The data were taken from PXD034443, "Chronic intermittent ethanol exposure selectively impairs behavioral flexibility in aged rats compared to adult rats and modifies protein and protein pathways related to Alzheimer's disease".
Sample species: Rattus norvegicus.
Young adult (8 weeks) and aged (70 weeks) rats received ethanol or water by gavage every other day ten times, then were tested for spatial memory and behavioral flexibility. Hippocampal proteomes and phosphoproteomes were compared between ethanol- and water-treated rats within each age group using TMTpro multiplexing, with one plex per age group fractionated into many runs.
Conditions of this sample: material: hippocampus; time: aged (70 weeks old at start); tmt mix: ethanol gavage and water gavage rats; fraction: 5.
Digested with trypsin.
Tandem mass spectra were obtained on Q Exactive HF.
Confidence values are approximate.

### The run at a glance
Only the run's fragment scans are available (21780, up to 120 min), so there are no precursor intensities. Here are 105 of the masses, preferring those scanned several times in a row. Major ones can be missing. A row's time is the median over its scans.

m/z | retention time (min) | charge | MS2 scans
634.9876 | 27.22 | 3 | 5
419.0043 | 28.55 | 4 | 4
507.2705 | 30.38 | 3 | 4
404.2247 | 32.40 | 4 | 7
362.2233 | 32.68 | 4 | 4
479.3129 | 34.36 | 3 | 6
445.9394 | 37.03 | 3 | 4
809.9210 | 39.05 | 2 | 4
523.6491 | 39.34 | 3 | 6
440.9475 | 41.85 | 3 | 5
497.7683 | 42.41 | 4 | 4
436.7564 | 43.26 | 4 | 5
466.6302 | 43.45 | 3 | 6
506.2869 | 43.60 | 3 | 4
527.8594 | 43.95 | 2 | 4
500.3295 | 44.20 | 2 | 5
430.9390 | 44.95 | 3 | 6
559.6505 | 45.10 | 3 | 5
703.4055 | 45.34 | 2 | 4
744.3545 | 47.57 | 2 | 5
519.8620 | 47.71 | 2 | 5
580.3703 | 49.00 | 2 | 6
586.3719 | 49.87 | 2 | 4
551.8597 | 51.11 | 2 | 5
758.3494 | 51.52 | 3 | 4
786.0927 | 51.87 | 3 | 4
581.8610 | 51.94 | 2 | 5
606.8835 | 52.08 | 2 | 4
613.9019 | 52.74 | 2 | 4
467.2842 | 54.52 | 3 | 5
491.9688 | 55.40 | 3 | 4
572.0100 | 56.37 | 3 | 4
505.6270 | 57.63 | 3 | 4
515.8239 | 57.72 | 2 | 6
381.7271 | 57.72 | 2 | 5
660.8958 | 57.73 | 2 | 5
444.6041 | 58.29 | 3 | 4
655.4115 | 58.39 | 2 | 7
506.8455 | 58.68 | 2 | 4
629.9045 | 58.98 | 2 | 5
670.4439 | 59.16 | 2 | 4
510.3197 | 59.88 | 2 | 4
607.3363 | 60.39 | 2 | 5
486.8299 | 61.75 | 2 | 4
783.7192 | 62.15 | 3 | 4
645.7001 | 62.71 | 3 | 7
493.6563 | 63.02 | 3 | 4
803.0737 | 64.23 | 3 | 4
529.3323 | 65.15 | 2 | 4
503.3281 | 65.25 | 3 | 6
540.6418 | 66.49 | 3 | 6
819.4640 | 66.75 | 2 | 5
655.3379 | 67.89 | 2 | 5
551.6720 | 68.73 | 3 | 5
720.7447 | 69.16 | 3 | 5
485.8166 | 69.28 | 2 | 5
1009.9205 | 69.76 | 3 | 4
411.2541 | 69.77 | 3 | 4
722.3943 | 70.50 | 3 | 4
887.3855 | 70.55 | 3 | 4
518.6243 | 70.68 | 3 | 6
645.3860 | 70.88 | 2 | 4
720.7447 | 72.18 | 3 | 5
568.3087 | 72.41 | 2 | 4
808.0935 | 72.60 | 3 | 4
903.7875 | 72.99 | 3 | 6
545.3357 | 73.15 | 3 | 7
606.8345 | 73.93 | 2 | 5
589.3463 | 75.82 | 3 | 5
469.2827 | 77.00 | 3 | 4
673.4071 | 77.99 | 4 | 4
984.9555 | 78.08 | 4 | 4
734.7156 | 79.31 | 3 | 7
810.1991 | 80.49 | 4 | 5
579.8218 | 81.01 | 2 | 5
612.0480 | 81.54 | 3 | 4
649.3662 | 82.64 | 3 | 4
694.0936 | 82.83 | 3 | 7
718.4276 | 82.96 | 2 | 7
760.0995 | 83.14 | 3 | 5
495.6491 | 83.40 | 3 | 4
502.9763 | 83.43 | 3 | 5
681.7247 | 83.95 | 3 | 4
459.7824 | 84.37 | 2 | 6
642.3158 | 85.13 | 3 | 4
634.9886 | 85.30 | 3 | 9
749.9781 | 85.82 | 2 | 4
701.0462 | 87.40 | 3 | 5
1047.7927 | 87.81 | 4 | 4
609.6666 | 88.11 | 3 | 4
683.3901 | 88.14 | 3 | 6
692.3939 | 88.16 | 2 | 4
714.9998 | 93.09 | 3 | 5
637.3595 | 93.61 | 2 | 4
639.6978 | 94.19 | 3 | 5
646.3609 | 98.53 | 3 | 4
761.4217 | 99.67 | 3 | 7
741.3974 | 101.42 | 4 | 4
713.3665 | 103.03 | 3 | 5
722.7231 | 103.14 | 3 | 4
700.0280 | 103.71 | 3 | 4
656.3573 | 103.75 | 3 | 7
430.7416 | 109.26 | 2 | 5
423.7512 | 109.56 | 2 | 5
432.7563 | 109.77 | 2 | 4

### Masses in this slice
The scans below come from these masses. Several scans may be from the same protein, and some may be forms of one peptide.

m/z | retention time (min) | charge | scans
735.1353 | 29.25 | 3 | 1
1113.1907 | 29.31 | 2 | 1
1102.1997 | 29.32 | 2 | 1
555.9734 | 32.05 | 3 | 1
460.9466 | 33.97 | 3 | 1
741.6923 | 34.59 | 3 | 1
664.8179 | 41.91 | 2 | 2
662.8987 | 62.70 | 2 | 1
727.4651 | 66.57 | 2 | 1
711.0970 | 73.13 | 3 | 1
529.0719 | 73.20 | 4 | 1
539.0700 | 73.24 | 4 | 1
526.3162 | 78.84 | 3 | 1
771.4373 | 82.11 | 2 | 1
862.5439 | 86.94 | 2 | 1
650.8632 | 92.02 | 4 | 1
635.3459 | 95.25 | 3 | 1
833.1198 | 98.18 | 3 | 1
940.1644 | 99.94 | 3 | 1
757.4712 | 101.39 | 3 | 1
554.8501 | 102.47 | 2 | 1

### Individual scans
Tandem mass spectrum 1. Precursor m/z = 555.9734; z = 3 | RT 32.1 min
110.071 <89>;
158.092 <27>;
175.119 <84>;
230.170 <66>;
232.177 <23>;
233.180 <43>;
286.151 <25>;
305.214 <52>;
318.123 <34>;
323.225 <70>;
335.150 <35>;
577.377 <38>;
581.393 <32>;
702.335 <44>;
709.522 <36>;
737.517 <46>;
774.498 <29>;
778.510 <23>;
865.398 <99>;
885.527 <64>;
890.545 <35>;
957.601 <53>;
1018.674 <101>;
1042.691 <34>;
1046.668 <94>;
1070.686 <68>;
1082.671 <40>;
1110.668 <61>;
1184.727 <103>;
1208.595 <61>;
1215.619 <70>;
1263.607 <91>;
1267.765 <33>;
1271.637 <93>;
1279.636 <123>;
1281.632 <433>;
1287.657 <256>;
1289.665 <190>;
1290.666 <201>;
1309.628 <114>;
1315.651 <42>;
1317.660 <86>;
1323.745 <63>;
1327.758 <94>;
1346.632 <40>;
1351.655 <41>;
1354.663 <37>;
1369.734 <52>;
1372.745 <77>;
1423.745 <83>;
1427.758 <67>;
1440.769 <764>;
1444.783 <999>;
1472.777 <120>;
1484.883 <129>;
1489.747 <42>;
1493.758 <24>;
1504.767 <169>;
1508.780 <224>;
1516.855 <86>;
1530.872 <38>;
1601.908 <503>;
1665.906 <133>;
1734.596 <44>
Assignments: 175.119 y1; 335.150 y2; 737.517 b1; 957.601 b3; 1070.686 b4; 1184.727 b5; 158.092 y1-NH3; 318.123 y2-NH3; 702.335 y6-CH4SO; 865.398 y7-CH4SO; 1267.765 b6-CH4SO; 709.522 a1; 1042.691 a4; 1665.906 p; 305.214 tag ion
Candidate: (+304.21)-K(+304.21)YGLNM(+15.99)C(+57.02)R (confidence 90%)
Protein: Small ribosomal subunit protein uS14 (Rps29, P62275)

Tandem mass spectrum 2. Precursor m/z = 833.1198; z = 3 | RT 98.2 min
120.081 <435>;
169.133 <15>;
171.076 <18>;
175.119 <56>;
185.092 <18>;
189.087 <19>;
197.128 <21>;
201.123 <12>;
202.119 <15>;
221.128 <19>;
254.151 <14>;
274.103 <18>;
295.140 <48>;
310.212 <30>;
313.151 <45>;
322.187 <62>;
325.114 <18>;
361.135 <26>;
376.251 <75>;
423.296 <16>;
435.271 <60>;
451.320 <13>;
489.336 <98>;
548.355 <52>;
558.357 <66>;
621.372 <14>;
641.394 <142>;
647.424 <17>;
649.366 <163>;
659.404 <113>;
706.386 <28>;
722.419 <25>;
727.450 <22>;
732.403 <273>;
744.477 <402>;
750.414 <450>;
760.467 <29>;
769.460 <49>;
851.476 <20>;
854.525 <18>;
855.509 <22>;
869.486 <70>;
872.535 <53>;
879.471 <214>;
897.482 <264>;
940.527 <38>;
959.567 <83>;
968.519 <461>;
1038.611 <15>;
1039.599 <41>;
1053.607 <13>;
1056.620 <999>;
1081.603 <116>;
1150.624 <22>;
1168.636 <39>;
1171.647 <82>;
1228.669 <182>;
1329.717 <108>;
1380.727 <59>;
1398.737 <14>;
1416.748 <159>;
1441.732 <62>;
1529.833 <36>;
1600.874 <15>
Assignments: 175.119 y1; 322.187 y2; 435.271 y3; 548.355 y4; 647.424 y5; 744.477 y6; 872.535 y7; 959.567 y8; 1056.620 y9; 1171.647 y10; 1228.669 y11; 1329.717 y12; 1416.748 y13; 1529.833 y14; 1600.874 y15; 376.251 b1; 489.336 b2; 649.366 b3; 750.414 b4; 897.482 b5; 968.519 b6; 1081.603 b7; 1168.636 b8; 1441.732 b11; 727.450 y6-NH3; 855.509 y7-NH3; 1038.611 y9-H2O; 1039.599 y9-NH3; 1398.737 y13-H2O; 732.403 b4-H2O; 879.471 b5-H2O; 1150.624 b8-H2O; 621.372 a3; 722.419 a4; 869.486 a5; 940.527 a6; 1053.607 a7; 169.133 internal-PV-CO; 171.076 internal-ST-H2O; 185.092 internal-PS; 189.087 internal-ST; 197.128 internal-PV; 201.123 internal-LS; 274.103 internal-TGD; 295.140 internal-PSQ-H2O; 310.212 internal-PVL; 313.151 internal-PSQ; 361.135 internal-STGD; 423.296 internal-PVLL; 120.081 immonium F
Candidate: (+304.21)-ALC(+57.02)TFALSTGDPSQPVLLFR (confidence 99%)
Protein: Inosine triphosphate pyrophosphatase (Itpa, D3ZW55)

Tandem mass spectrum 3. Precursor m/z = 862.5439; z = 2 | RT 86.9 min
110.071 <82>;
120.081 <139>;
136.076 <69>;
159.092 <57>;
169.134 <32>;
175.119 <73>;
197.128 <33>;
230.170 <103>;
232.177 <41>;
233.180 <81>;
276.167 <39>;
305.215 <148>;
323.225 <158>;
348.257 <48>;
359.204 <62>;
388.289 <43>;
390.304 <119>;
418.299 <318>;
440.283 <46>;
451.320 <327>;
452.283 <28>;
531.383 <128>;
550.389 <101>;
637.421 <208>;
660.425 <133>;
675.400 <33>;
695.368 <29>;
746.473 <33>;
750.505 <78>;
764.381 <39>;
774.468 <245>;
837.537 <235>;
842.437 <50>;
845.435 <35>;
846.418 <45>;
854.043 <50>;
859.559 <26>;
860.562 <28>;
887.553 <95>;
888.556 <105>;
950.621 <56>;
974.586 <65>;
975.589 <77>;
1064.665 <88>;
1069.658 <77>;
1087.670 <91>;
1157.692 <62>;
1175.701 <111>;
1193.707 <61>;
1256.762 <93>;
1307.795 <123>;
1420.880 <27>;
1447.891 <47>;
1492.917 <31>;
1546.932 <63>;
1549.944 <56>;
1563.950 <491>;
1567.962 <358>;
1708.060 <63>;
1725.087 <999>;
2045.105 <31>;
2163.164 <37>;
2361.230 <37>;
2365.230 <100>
Assignments: 451.320 y1; 550.389 y2; 637.421 y3; 750.505 y4; 837.537 y5; 950.621 y6; 1064.665 y7; 1193.707 y8; 418.299 b1; 531.383 b2; 660.425 b3; 774.468 b4; 887.553 b5; 974.586 b6; 1087.670 b7; 1175.701 y8-H2O; 1069.658 b7-H2O; 390.304 a1; 746.473 a4; 859.559 a5; 305.215 tag ion; 860.562 a5 M+1; 888.556 b5 M+1; 975.589 b6 M+1
Candidate: (+304.21)-ILENISLSVK(+304.21) (confidence 99%)
Protein: Pleckstrin homology domain-containing family M member 2 (Plekhm2, D4A932)

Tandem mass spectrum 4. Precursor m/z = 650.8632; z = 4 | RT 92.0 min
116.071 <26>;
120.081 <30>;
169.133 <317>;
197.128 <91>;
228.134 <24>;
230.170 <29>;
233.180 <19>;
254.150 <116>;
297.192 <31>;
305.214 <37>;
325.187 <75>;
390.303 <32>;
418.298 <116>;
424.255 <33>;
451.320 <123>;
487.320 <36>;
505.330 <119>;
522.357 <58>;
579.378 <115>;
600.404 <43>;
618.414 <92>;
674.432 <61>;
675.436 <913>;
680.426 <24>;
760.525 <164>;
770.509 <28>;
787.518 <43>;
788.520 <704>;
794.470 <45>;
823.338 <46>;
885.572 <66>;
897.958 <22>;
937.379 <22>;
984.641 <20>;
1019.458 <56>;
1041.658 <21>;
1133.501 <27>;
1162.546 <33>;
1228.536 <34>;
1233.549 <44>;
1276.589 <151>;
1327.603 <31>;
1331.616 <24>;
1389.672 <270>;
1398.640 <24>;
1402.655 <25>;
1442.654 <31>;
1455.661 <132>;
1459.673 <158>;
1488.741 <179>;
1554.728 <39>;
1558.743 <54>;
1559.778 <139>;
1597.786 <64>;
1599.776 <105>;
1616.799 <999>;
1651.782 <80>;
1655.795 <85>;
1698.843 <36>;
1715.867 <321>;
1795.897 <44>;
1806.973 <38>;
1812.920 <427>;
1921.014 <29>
Assignments: 451.320 y1; 522.357 y2; 579.378 y3; 680.426 y4; 794.470 y5; 1162.546 y8; 1276.589 y9; 1389.672 y10; 1488.741 y11; 1559.778 y12; 1616.799 y13; 1715.867 y14; 1812.920 y15; 418.298 b1; 505.330 b2; 618.414 b3; 675.436 b4; 788.520 b5; 885.572 b6; 984.641 b7; 1041.658 b8; 1806.973 b15; 1921.014 b16; 1599.776 y13-NH3; 1698.843 y14-NH3; 1795.897 y15-NH3; 897.958 y15-H2O^2; 487.320 b2-H2O; 600.404 b3-H2O; 770.509 b5-H2O; 390.303 a1; 760.525 a5; 169.133 internal-PV-CO; 197.128 internal-PV; 228.134 internal-IN; 254.150 internal-PVG; 325.187 internal-PVGA; 424.255 internal-PVGAV; 305.214 tag ion
Candidate: (+304.21)-ISLGLPVGAVINC(+57.02)ADNTGAK(+304.21) with a sodium ion in place of a proton (+21.982 Da); the site is not settled (confidence 90%)
Protein: Large ribosomal subunit protein uL14 (Rpl23, P62832)

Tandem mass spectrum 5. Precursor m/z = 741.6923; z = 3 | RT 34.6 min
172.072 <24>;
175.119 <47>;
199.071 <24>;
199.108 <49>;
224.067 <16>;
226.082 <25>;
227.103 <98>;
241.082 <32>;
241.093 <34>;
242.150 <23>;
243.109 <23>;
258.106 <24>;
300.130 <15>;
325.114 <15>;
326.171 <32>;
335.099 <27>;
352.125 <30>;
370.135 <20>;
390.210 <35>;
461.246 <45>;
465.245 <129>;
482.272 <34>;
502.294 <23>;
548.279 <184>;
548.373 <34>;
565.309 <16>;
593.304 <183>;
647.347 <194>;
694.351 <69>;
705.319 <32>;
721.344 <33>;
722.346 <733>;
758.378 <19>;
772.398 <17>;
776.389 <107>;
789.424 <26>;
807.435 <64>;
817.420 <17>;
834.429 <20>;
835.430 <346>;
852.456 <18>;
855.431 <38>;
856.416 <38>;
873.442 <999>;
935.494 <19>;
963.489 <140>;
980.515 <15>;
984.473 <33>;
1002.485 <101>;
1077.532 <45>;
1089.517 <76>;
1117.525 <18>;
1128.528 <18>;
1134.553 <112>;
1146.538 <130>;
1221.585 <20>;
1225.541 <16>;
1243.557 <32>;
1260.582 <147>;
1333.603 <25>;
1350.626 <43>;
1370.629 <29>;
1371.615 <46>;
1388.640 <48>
Assignments: 175.119 y1; 390.210 y3; 461.246 y4; 548.279 y5; 647.347 y6; 776.389 y7; 873.442 y8; 1002.485 y9; 1089.517 y10; 1146.538 y11; 1260.582 y12; 1388.640 y13; 465.245 b1; 593.304 b2; 722.346 b3; 835.430 b4; 963.489 b5; 1077.532 b6; 1134.553 b7; 1221.585 b8; 1350.626 b9; 758.378 y7-H2O; 855.431 y8-H2O; 856.416 y8-NH3; 984.473 y9-H2O; 1128.528 y11-H2O; 1243.557 y12-NH3; 1370.629 y13-H2O; 1371.615 y13-NH3; 705.319 b3-NH3; 817.420 b4-H2O; 1117.525 b7-NH3; 1333.603 b9-NH3; 565.309 a2; 694.351 a3; 807.435 a4; 935.494 a5; 172.072 internal-NG; 199.108 internal-EP-CO; 227.103 internal-EP; 242.150 internal-IQ; 243.109 internal-QN; 258.106 internal-QE; 300.130 internal-QNG; 326.171 internal-PEV
Candidate: (+304.21)-C(+57.02)QEIQNGSEPEVSASQR (confidence 99%)
Protein: Protein SGT1 homolog (Sugt1, B0BN85)

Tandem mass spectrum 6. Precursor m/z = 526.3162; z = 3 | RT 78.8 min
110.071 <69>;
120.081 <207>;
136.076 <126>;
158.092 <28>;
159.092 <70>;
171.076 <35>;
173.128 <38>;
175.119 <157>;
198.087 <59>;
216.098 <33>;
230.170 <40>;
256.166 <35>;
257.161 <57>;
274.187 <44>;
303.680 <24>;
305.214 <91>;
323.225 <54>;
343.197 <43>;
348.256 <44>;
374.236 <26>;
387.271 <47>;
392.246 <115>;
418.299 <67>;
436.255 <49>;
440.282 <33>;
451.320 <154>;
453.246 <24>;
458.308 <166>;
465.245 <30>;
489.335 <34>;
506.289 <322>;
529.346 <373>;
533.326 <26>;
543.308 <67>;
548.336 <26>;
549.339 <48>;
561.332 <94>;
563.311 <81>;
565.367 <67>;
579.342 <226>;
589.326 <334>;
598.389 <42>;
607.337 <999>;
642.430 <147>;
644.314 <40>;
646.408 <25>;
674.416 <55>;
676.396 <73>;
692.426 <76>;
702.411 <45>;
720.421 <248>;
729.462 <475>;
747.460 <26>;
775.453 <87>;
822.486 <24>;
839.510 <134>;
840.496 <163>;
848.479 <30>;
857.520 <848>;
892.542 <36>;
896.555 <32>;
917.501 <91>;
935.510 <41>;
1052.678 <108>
Assignments: 175.119 y1; 274.187 y2; 387.271 y3; 458.308 y4; 529.346 y5; 642.430 y6; 729.462 y7; 857.520 y8; 392.246 b1; 506.289 b2; 607.337 b3; 720.421 b4; 848.479 b5; 935.510 b6; 158.092 y1-NH3; 257.161 y2-NH3; 839.510 y8-H2O; 840.496 y8-NH3; 589.326 b3-H2O; 702.411 b4-H2O; 917.501 b6-H2O; 579.342 a3; 692.426 a4; 198.087 internal-NT-H2O; 216.098 internal-NT; 256.166 internal-LAA; 343.197 internal-TIQ; 305.214 tag ion
Candidate: (+304.21)-SNTIQSLAAIVR (confidence 99%)
Protein: Guanine nucleotide-binding protein G(o) subunit alpha (Gnao1, P59215)

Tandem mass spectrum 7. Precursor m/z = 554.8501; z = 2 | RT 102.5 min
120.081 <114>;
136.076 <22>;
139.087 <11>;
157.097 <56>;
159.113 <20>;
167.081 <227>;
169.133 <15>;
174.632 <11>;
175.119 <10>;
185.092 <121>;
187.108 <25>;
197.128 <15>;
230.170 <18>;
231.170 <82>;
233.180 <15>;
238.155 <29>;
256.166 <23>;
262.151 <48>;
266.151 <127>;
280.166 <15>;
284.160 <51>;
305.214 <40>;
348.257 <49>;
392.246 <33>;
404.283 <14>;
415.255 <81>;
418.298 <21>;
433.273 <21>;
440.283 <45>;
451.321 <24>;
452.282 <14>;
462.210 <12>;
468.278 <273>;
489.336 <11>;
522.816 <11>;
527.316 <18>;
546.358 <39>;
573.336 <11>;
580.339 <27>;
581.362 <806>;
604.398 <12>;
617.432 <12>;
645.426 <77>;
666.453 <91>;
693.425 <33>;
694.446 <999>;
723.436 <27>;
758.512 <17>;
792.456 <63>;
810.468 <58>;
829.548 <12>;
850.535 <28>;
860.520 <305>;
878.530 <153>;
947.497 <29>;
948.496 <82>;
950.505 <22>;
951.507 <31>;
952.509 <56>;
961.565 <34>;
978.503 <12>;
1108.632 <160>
Assignments: 231.170 y2; 415.255 y4; 468.278 b1; 581.362 b2; 694.446 b3; 878.530 b5; 860.520 b5-H2O; 440.283 a1; 666.453 a3; 850.535 a5; 157.097 internal-PS-CO; 159.113 internal-SV-CO; 167.081 internal-PS-H2O; 185.092 internal-PS; 187.108 internal-SV; 266.151 internal-PSV-H2O; 284.160 internal-PSV; 136.076 immonium Y; 305.214 tag ion
Candidate: (+304.21)-YLLPSVL (confidence 65%)
Protein: 1-acylglycerol-3-phosphate O-acyltransferase 5 (Agpat5, A0ABK0M2Y8), if the peptide is right

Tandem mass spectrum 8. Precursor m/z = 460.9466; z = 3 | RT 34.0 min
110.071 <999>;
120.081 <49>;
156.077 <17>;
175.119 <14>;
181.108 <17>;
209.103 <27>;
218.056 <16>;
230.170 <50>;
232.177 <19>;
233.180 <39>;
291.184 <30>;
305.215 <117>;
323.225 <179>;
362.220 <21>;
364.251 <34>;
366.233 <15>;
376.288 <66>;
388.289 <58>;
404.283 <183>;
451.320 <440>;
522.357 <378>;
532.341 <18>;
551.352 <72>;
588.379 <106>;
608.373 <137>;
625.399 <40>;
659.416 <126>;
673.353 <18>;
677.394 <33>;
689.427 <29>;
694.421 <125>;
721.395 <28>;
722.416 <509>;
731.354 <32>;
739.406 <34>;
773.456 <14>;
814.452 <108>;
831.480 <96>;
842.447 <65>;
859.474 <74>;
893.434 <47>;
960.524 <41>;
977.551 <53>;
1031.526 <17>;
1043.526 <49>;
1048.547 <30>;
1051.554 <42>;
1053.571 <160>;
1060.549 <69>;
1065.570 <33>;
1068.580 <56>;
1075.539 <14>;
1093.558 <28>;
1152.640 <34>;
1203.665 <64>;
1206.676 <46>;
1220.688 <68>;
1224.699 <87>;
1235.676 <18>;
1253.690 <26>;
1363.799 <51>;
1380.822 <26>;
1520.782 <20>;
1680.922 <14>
Assignments: 451.320 y1; 522.357 y2; 659.416 y3; 773.456 y4; 977.551 y6; 404.283 b1; 551.352 b2; 608.373 b3; 722.416 b4; 859.474 b5; 960.524 y6-NH3; 842.447 b5-NH3; 376.288 a1; 694.421 a4; 831.480 a5; 1380.822 p; 181.108 internal-HA-CO; 209.103 internal-HA; 110.071 immonium H; 120.081 immonium F; 305.215 tag ion
Candidate: (+304.21)-VFGNHAK(+304.21) (confidence 99%)
Protein: Protein FAM110B (Fam110b, Q5BJX5)

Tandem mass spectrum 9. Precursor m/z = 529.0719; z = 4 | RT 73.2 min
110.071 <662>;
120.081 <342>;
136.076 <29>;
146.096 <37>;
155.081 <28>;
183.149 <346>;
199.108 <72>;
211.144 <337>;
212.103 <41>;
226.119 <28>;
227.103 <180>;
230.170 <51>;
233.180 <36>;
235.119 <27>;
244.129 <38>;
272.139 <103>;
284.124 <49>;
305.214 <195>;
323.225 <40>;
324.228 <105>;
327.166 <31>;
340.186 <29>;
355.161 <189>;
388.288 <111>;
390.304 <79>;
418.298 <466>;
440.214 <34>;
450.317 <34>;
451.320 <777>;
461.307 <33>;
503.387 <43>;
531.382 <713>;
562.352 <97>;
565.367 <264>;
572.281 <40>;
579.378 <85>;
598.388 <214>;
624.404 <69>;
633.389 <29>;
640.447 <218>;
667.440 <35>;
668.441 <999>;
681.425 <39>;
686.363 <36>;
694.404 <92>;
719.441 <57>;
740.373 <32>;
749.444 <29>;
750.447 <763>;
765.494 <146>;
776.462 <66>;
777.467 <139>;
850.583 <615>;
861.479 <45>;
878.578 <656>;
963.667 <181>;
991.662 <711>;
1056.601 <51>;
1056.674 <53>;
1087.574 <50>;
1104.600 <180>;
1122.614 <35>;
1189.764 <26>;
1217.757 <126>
Assignments: 451.320 y1; 598.388 y2; 681.425 y3; 1122.614 y7; 418.298 b1; 531.382 b2; 668.441 b3; 765.494 b4; 878.578 b5; 991.662 b6; 1217.757 b8; 750.447 y4-H2O; 1104.600 y7-H2O; 749.444 b11-H2O^2; 390.304 a1; 503.387 a2; 640.447 a3; 850.583 a5; 963.667 a6; 1189.764 a8; 183.149 internal-PI-CO; 199.108 internal-PE-CO; 211.144 internal-PI; 227.103 internal-PE; 235.119 internal-HP; 324.228 internal-PII; 340.186 internal-IPE; 355.161 internal-PEQ; 110.071 immonium H; 120.081 immonium F; 305.214 tag ion
Candidate: (+304.21)-LLHPIIPEQST(-18.01)FK(+304.21) (confidence 70%) / (+304.21)-LLHPIIPEQS(-18.01)TFK(+304.21) (confidence 20%)
The peaks do not settle the modification site.
Protein: Protein SGT1 homolog (Sugt1, B0BN85)

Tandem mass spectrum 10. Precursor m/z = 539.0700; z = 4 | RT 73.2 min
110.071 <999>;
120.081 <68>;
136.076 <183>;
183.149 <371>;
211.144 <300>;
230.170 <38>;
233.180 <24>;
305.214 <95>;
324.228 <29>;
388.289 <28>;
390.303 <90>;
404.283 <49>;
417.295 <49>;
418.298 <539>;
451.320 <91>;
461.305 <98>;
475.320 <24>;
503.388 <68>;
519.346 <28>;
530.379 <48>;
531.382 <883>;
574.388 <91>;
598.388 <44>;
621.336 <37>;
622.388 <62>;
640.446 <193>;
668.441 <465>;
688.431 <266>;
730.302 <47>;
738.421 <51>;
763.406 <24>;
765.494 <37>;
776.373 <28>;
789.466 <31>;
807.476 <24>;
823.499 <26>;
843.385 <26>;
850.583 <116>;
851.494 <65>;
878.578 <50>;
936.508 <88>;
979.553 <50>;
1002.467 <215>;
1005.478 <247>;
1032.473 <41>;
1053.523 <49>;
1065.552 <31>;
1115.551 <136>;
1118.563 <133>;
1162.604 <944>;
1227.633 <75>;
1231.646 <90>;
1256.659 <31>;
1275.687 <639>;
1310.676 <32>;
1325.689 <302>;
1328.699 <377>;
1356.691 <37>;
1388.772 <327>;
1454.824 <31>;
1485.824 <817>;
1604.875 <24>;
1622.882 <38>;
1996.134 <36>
Assignments: 451.320 y1; 598.388 y2; 1065.552 y6; 1162.604 y7; 1275.687 y8; 1388.772 y9; 1485.824 y10; 1622.882 y11; 418.298 b1; 531.382 b2; 668.441 b3; 765.494 b4; 878.578 b5; 1454.824 b10; 1604.875 y11-H2O; 390.303 a1; 503.388 a2; 640.446 a3; 850.583 a5; 183.149 internal-PI-CO; 211.144 internal-PI; 324.228 internal-PII; 110.071 immonium H; 120.081 immonium F; 305.214 tag ion
Candidate: (+304.21)-LLHPIIPEQSTFK(+304.21) and a sodium ion in place of a proton (+21.982 Da), position not fixed by the fragments (confidence 90%)
Protein: Protein SGT1 homolog (Sugt1, B0BN85)

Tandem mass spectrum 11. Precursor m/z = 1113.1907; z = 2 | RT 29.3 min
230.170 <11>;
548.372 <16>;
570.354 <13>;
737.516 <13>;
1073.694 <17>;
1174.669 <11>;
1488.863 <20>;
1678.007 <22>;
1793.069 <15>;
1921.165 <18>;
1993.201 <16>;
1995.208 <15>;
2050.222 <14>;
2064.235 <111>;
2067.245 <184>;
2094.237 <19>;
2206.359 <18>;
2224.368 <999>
Assignments: 548.372 y2; 1488.863 y9; 737.516 b1; 1174.669 b6; 1678.007 b8
Candidate: (+304.21)-K(+304.21)AASGEAK(+304.21)PK(+304.21) + a sodium ion in place of a proton (+21.982 Da) (site open) (confidence 40%)
Protein: Histone H1.4 (H1-4, P15865), if the peptide is right

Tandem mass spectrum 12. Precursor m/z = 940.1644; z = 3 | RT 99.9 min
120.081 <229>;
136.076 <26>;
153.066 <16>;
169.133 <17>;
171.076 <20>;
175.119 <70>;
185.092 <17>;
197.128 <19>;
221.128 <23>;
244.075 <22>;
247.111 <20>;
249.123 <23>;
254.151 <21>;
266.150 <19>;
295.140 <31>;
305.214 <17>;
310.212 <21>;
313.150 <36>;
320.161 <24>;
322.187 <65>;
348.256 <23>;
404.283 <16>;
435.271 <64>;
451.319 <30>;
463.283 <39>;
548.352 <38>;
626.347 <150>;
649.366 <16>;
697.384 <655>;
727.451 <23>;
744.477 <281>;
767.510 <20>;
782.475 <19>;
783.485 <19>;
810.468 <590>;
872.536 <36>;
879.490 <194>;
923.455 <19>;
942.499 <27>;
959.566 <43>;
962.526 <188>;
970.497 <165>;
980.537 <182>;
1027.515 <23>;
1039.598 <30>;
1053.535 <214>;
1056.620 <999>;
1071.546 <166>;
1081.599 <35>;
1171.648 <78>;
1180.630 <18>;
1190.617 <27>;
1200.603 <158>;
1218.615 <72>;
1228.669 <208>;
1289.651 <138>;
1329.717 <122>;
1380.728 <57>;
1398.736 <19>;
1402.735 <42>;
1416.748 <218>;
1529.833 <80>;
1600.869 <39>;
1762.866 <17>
Compared with scan 2, this peptide measures about 321.13 Da heavier. Shared peaks include scan 2's y8, y9, y10, y11, y12, y13, y14 and y15. Moved by the same mass: scan 2's b1 to 697.384 (b4 here), b2 to 810.468 (b5 here), b3 to 970.497 (b6 here), b4 to 1071.546 (b7 here), b5 to 1218.615 (b8 here).
Assignments: 175.119 y1; 322.187 y2; 435.271 y3; 548.352 y4; 744.477 y6; 872.536 y7; 959.566 y8; 1056.620 y9; 1171.648 y10; 1228.669 y11; 1329.717 y12; 1416.748 y13; 1529.833 y14; 1600.869 y15; 463.283 b2; 626.347 b3; 697.384 b4; 810.468 b5; 970.497 b6; 1071.546 b7; 1218.615 b8; 1289.651 b9; 1402.735 b10; 1762.866 b14; 727.451 y6-NH3; 1039.598 y9-NH3; 1398.736 y13-H2O; 1053.535 b7-H2O; 1200.603 b8-H2O; 782.475 a5; 942.499 a6; 1190.617 a8; 169.133 internal-PV-CO; 185.092 internal-PS; 197.128 internal-PV; 221.128 internal-TF-CO; 249.123 internal-TF; 295.140 internal-PSQ-H2O; 310.212 internal-PVL; 313.150 internal-PSQ; 320.161 internal-TFA; 120.081 immonium F; 136.076 immonium Y; 305.214 tag ion; 783.485 a5 M+1
Candidate: (+304.21)-SAYALC(+57.02)TFALSTGDPSQPVLLFR (confidence 99%)
Protein: Inosine triphosphate pyrophosphatase (Itpa, D3ZW55)

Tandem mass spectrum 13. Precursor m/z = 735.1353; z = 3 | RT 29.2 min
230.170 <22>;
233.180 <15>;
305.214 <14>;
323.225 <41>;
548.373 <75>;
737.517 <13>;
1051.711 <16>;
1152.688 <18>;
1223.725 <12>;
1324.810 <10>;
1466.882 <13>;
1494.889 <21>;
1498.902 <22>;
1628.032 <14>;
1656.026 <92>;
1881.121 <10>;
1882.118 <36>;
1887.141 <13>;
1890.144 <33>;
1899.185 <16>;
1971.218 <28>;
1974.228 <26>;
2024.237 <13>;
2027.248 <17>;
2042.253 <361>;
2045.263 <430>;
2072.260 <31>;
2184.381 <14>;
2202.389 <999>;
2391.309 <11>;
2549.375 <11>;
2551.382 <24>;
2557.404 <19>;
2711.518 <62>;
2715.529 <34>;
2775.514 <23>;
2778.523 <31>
Assignments: 548.373 y2; 1051.711 y4; 1324.810 y7; 1466.882 y9; 737.517 b1; 1152.688 b6; 1223.725 b7; 1656.026 b8; 1628.032 a8; 305.214 tag ion
Candidate: (+304.21)-K(+304.21)AASGEAK(+304.21)PK(+304.21) (confidence 90%)
Protein: Histone H1.4 (H1-4, P15865)

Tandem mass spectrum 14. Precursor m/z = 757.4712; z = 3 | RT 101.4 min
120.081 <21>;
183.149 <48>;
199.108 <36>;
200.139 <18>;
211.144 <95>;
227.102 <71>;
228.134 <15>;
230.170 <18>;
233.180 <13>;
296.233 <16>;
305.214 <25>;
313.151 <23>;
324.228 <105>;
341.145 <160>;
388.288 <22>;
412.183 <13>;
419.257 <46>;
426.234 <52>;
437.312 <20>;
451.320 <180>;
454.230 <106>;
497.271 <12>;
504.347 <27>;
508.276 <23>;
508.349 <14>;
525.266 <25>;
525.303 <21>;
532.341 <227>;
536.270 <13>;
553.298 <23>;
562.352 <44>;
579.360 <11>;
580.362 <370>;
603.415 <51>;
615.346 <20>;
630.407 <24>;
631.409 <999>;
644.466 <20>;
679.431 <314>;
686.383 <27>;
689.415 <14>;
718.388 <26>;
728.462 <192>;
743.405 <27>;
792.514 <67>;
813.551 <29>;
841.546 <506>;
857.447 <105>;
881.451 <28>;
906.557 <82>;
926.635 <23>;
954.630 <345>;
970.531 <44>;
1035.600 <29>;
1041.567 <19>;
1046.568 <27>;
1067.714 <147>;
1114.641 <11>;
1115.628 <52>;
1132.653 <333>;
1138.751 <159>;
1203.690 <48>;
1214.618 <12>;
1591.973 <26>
Assignments: 451.320 y1; 580.362 y2; 679.431 y3; 792.514 y4; 906.557 y5; 1035.600 y6; 1132.653 y7; 1203.690 y8; 419.257 b1; 532.341 b2; 631.409 b3; 728.462 b4; 841.546 b5; 954.630 b6; 1067.714 b7; 1138.751 b8; 1591.973 b12; 562.352 y2-H2O; 1114.641 y7-H2O; 1115.628 y7-NH3; 504.347 a2; 603.415 a3; 813.551 a5; 926.635 a6; 183.149 internal-PL-CO; 199.108 internal-PE-CO; 200.139 internal-NL-CO; 211.144 internal-PL; 227.102 internal-PE; 228.134 internal-NL; 324.228 internal-PLL; 341.145 internal-PEN; 412.183 internal-APEN; 437.312 internal-PLLL; 454.230 internal-PENL; 508.349 internal-PLLLA; 553.298 internal-PENLV; 305.214 tag ion
Candidate: (+304.21)-NLVPLLLAPENLVEK(+304.21) (confidence 99%)
Protein: Atlastin GTPase 2 (Atl2, A0ABK0L7Q4)

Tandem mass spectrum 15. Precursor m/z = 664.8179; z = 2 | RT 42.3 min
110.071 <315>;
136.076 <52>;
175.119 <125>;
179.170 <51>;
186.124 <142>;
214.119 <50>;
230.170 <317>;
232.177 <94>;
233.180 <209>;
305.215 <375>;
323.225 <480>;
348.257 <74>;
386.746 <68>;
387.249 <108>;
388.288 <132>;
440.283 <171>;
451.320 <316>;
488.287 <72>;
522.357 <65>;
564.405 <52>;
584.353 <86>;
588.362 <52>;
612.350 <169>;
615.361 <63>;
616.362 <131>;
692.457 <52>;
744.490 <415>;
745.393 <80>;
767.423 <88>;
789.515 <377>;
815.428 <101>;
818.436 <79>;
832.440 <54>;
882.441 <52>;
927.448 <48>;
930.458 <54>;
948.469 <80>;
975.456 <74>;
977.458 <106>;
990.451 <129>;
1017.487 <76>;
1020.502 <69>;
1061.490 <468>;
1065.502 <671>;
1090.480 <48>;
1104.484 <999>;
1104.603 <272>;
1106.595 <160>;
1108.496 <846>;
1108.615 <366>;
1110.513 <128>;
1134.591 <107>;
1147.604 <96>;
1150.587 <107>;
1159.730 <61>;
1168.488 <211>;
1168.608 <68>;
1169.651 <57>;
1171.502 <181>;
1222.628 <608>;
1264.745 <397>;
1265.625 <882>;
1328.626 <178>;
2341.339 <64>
Assignments: nothing assigned
Candidate: no confident match

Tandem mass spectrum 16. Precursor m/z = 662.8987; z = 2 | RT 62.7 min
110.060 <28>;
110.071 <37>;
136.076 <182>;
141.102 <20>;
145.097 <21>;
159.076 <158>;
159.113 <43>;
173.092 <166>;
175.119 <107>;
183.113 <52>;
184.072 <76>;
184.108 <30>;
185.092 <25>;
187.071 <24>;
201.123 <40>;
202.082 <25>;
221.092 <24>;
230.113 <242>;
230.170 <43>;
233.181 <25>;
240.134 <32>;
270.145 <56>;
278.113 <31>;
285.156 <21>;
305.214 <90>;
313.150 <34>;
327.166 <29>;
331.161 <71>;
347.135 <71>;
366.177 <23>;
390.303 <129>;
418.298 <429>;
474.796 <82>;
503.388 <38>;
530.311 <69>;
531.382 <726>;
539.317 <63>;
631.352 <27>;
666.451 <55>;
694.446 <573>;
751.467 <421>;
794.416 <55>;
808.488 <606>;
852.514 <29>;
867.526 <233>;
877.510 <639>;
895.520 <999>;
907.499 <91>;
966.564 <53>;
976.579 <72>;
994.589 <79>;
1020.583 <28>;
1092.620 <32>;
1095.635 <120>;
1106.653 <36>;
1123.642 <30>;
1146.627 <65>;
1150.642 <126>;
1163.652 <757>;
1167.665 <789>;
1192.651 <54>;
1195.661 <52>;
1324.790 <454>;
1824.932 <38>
Assignments: 175.119 y1; 631.352 y6; 794.416 y7; 907.499 y8; 418.298 b1; 531.382 b2; 694.446 b3; 852.514 b5; 966.564 b6; 390.303 a1; 503.388 a2; 666.451 a3; 1324.790 p; 285.156 internal-GNL; 136.076 immonium Y; 305.214 tag ion
Candidate: (+304.21)-LIYTGNLAR (confidence 99%)
Protein: Transmembrane protein 70 (Tmem70, A0ABK0LLN5)

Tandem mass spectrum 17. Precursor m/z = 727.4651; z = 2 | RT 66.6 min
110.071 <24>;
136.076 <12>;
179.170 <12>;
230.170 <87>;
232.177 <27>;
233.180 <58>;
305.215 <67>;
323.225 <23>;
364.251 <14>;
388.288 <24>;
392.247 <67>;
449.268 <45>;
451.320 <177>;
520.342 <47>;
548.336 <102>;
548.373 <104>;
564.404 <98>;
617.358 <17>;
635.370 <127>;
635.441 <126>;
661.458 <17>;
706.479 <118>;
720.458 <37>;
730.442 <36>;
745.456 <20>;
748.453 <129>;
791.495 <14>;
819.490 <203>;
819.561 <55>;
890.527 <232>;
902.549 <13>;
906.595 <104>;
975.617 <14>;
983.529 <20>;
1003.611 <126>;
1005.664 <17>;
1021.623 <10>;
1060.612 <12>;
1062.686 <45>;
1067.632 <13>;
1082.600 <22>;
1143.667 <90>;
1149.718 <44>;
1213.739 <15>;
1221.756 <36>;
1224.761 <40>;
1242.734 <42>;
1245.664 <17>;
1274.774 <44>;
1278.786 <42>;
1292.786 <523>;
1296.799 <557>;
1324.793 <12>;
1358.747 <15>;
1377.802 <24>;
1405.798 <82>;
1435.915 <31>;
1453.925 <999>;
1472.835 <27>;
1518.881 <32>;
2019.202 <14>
Assignments: 451.320 y1; 564.404 y2; 635.441 y3; 706.479 y4; 819.561 y5; 906.595 y6; 1005.664 y7; 1062.686 y8; 392.247 b1; 449.268 b2; 548.336 b3; 635.370 b4; 748.453 b5; 819.490 b6; 890.527 b7; 1003.611 b8; 617.358 b4-H2O; 730.442 b5-H2O; 364.251 a1; 520.342 a3; 720.458 a5; 791.495 a6; 975.617 a8; 1453.925 p; 305.215 tag ion
Candidate: (+304.21)-SGVSLAALK(+304.21) (confidence 99%)
Protein: Histone H1.4 (H1-4, P15865) (or a close relative)
Apparently also in the isolation window: (+304.21)-YK(+304.21)QDVYLLPK(+304.21) (3+, m/z 727.11): 548.373 y2; 661.458 y3; 1143.667 b4; 1242.734 b5; 1405.798 b6; 1518.881 b7

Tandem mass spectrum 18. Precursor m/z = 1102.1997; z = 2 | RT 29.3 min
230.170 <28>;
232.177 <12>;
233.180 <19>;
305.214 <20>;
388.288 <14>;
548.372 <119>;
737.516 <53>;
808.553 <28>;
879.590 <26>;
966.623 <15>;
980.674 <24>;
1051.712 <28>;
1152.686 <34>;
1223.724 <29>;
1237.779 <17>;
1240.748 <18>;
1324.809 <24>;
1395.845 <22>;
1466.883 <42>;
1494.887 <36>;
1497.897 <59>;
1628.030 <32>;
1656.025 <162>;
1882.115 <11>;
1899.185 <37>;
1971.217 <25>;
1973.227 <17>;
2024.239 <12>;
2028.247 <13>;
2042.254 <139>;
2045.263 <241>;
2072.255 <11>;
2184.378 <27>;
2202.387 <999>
The same neutral mass as scan 13, at another charge and at about the same time. Recurring here: that scan's b1, b6, b7, b8, y2, y4, y7 and y9.
Assignments: 548.372 y2; 980.674 y3; 1051.712 y4; 1237.779 y6; 1324.809 y7; 1395.845 y8; 1466.883 y9; 737.516 b1; 808.553 b2; 879.590 b3; 966.623 b4; 1152.686 b6; 1223.724 b7; 1656.025 b8; 1628.030 a8; 305.214 tag ion
Candidate: (+304.21)-K(+304.21)AASGEAK(+304.21)PK(+304.21) (confidence 99%)
Protein: Histone H1.4 (H1-4, P15865)

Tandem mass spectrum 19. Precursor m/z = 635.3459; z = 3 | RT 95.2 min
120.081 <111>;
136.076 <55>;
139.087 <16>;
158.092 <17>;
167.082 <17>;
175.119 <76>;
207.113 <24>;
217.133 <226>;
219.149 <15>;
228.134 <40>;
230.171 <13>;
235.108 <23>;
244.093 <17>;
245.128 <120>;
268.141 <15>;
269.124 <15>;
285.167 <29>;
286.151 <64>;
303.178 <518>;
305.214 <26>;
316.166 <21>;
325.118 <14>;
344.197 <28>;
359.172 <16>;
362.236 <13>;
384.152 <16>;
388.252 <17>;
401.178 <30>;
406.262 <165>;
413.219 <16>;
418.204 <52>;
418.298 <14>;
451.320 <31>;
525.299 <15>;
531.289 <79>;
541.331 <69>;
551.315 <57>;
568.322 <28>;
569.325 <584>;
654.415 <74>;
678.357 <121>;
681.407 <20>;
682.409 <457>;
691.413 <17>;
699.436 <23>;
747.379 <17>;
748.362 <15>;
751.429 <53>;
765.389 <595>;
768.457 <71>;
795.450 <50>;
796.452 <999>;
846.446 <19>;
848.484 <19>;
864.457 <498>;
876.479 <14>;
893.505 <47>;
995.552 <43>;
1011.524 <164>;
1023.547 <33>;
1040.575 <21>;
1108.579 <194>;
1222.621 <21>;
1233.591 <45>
Assignments: 175.119 y1; 303.178 y2; 418.204 y3; 531.289 y4; 678.357 y5; 765.389 y6; 864.457 y7; 1011.524 y8; 1108.579 y9; 1222.621 y10; 406.262 b1; 569.325 b2; 682.409 b3; 796.452 b4; 893.505 b5; 1040.575 b6; 158.092 y1-NH3; 285.167 y2-H2O; 286.151 y2-NH3; 401.178 y3-NH3; 747.379 y6-H2O; 748.362 y6-NH3; 846.446 y7-H2O; 551.315 b2-H2O; 876.479 b5-NH3; 1023.547 b6-NH3; 541.331 a2; 654.415 a3; 768.457 a4; 207.113 internal-SF-CO; 217.133 internal-PF-CO; 228.134 internal-IN; 235.108 internal-SF; 244.093 internal-DQ; 245.128 internal-PF; 344.197 internal-PFV; 359.172 internal-NPF; 120.081 immonium F; 136.076 immonium Y; 305.214 tag ion
Candidate: (+304.21)-TYINPFVSFIDQR (confidence 99%)
Protein: SEC24 homolog B, COPII coat complex component (Sec24b, A0ABK0LR69)

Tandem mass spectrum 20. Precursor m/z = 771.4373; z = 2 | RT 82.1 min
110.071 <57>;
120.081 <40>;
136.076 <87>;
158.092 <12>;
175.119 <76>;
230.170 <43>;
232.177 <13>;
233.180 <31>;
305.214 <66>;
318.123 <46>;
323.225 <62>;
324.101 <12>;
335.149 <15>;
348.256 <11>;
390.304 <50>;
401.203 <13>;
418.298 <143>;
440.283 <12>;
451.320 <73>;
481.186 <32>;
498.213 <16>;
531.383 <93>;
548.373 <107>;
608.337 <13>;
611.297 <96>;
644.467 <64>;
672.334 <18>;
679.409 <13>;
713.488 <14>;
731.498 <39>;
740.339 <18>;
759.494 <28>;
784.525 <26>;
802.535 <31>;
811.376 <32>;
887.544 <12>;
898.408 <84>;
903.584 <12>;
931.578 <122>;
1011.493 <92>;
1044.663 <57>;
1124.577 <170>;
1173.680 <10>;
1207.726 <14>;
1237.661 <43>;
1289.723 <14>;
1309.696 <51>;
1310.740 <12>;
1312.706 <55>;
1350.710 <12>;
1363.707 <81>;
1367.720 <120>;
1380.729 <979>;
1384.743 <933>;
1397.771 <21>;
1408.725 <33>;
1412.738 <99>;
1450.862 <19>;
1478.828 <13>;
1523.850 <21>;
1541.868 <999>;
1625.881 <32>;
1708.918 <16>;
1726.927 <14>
Assignments: 175.119 y1; 335.149 y2; 498.213 y3; 611.297 y4; 740.339 y5; 811.376 y6; 898.408 y7; 1011.493 y8; 1124.577 y9; 418.298 b1; 531.383 b2; 644.467 b3; 731.498 b4; 802.535 b5; 931.578 b6; 1044.663 b7; 1207.726 b8; 158.092 y1-NH3; 318.123 y2-NH3; 481.186 y3-NH3; 713.488 b4-H2O; 784.525 b5-H2O; 390.304 a1; 903.584 a6; 1541.868 p; 401.203 internal-LSAE; 136.076 immonium Y; 305.214 tag ion
Candidate: (+304.21)-LLLSAELYC(+57.02)R (confidence 99%)
Protein: Calmodulin-regulated spectrin-associated protein 2 (Camsap2, D4AEC2)

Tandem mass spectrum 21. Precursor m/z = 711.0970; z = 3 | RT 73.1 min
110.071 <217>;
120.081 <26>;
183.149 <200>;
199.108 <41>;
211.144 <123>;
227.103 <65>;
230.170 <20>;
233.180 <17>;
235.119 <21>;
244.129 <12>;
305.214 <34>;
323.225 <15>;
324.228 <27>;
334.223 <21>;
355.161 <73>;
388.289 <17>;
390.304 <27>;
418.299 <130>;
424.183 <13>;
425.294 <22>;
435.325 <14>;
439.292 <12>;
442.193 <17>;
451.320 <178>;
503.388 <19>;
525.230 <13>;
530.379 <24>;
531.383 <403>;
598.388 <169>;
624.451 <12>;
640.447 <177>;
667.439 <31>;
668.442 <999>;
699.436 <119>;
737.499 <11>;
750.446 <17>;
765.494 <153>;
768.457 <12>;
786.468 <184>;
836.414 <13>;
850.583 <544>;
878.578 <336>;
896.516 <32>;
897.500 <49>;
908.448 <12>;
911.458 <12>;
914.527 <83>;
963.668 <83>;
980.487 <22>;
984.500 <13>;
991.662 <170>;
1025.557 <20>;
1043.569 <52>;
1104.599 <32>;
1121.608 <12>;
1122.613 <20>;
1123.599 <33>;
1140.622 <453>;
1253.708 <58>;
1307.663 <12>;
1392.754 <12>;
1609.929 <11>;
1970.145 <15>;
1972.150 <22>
Compared with scan 10, this peptide measures about 21.98 Da lighter. Recurring here: scan 10's b1, b2, b3, b4, b5, y1 and y2. Shifted by that mass: that scan's y6 to 1043.569, y7 to 1140.622, y8 to 1253.708.
Assignments: 451.320 y1; 598.388 y2; 699.436 y3; 786.468 y4; 914.527 y5; 1043.569 y6; 1140.622 y7; 1253.708 y8; 418.299 b1; 531.383 b2; 668.442 b3; 765.494 b4; 878.578 b5; 991.662 b6; 768.457 y4-H2O; 896.516 y5-H2O; 897.500 y5-NH3; 1025.557 y6-H2O; 1122.613 y7-H2O; 1123.599 y7-NH3; 390.304 a1; 503.388 a2; 640.447 a3; 737.499 a4; 850.583 a5; 963.668 a6; 183.149 internal-PI-CO; 199.108 internal-PE-CO; 211.144 internal-PI; 227.103 internal-PE; 235.119 internal-HP; 324.228 internal-PII; 355.161 internal-PEQ; 442.193 internal-PEQS; 110.071 immonium H; 120.081 immonium F; 305.214 tag ion
Candidate: (+304.21)-LLHPIIPEQSTFK(+304.21) (confidence 99%)
Protein: Protein SGT1 homolog (Sugt1, B0BN85)

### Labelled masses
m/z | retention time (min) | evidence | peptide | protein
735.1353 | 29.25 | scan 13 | (+304.21)-K(+304.21)AASGEAK(+304.21)PK(+304.21) | H1-4
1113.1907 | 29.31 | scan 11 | (+304.21)-K(+304.21)AASGEAK(+304.21)PK(+304.21) and a sodium ion in place of a proton (+21.982 Da), position not fixed by the fragments (only a guess) | H1-4, if the peptide is right
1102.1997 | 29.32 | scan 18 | (+304.21)-K(+304.21)AASGEAK(+304.21)PK(+304.21) | H1-4
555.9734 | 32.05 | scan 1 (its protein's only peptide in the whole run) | (+304.21)-K(+304.21)YGLNM(+15.99)C(+57.02)R | Rps29 (rests on one peptide)
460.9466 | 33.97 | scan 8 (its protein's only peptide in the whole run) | (+304.21)-VFGNHAK(+304.21) | Fam110b (rests on one peptide)
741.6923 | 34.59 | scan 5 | (+304.21)-C(+57.02)QEIQNGSEPEVSASQR | Sugt1
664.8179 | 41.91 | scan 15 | not assigned | -
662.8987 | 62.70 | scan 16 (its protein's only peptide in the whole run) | (+304.21)-LIYTGNLAR | Tmem70 (rests on one peptide)
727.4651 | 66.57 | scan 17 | (+304.21)-SGVSLAALK(+304.21) | H1-4 (or a close relative)
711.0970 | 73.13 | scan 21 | (+304.21)-LLHPIIPEQSTFK(+304.21) | Sugt1
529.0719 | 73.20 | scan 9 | (+304.21)-LLHPIIPEQST(-18.01)FK(+304.21) (site uncertain) | Sugt1
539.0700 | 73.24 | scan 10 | (+304.21)-LLHPIIPEQSTFK(+304.21) with a sodium ion in place of a proton (+21.982 Da) (unlocalised) | Sugt1
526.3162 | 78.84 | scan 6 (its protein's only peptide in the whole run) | (+304.21)-SNTIQSLAAIVR | Gnao1 (rests on one peptide)
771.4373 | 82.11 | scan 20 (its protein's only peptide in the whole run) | (+304.21)-LLLSAELYC(+57.02)R | Camsap2 (rests on one peptide)
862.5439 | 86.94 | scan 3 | (+304.21)-ILENISLSVK(+304.21) | Plekhm2
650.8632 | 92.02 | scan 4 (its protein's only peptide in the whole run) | (+304.21)-ISLGLPVGAVINC(+57.02)ADNTGAK(+304.21) and a sodium ion in place of a proton (+21.982 Da), position not fixed by the fragments | Rpl23 (rests on one peptide)
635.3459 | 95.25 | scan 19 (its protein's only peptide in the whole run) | (+304.21)-TYINPFVSFIDQR | Sec24b (rests on one peptide)
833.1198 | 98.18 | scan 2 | (+304.21)-ALC(+57.02)TFALSTGDPSQPVLLFR | Itpa
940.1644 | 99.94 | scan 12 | (+304.21)-SAYALC(+57.02)TFALSTGDPSQPVLLFR | Itpa
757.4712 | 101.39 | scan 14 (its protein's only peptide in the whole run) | (+304.21)-NLVPLLLAPENLVEK(+304.21) | Atl2 (rests on one peptide)
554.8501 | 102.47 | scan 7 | (+304.21)-YLLPSVL (uncertain) | Agpat5, if the peptide is right

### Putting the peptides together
- Scans 2 and 12: 2 peptides of Inosine triphosphate pyrophosphatase (Itpa, D3ZW55). These scans cover residues 111-133 of its 198 residues.
- Scans 5, 9, 10 and 21: 2 peptides of Protein SGT1 homolog (Sugt1, B0BN85). These scans cover residues 122-138 and 195-207 of its 336 residues.
- Scans 13, 17 and 18: 2 peptides of Histone H1.4 (H1-4, P15865). These scans cover residues 55-63 and 110-119 of its 219 residues. 1 of the peptides could also come from a close relative. Scan 11 may belong here too.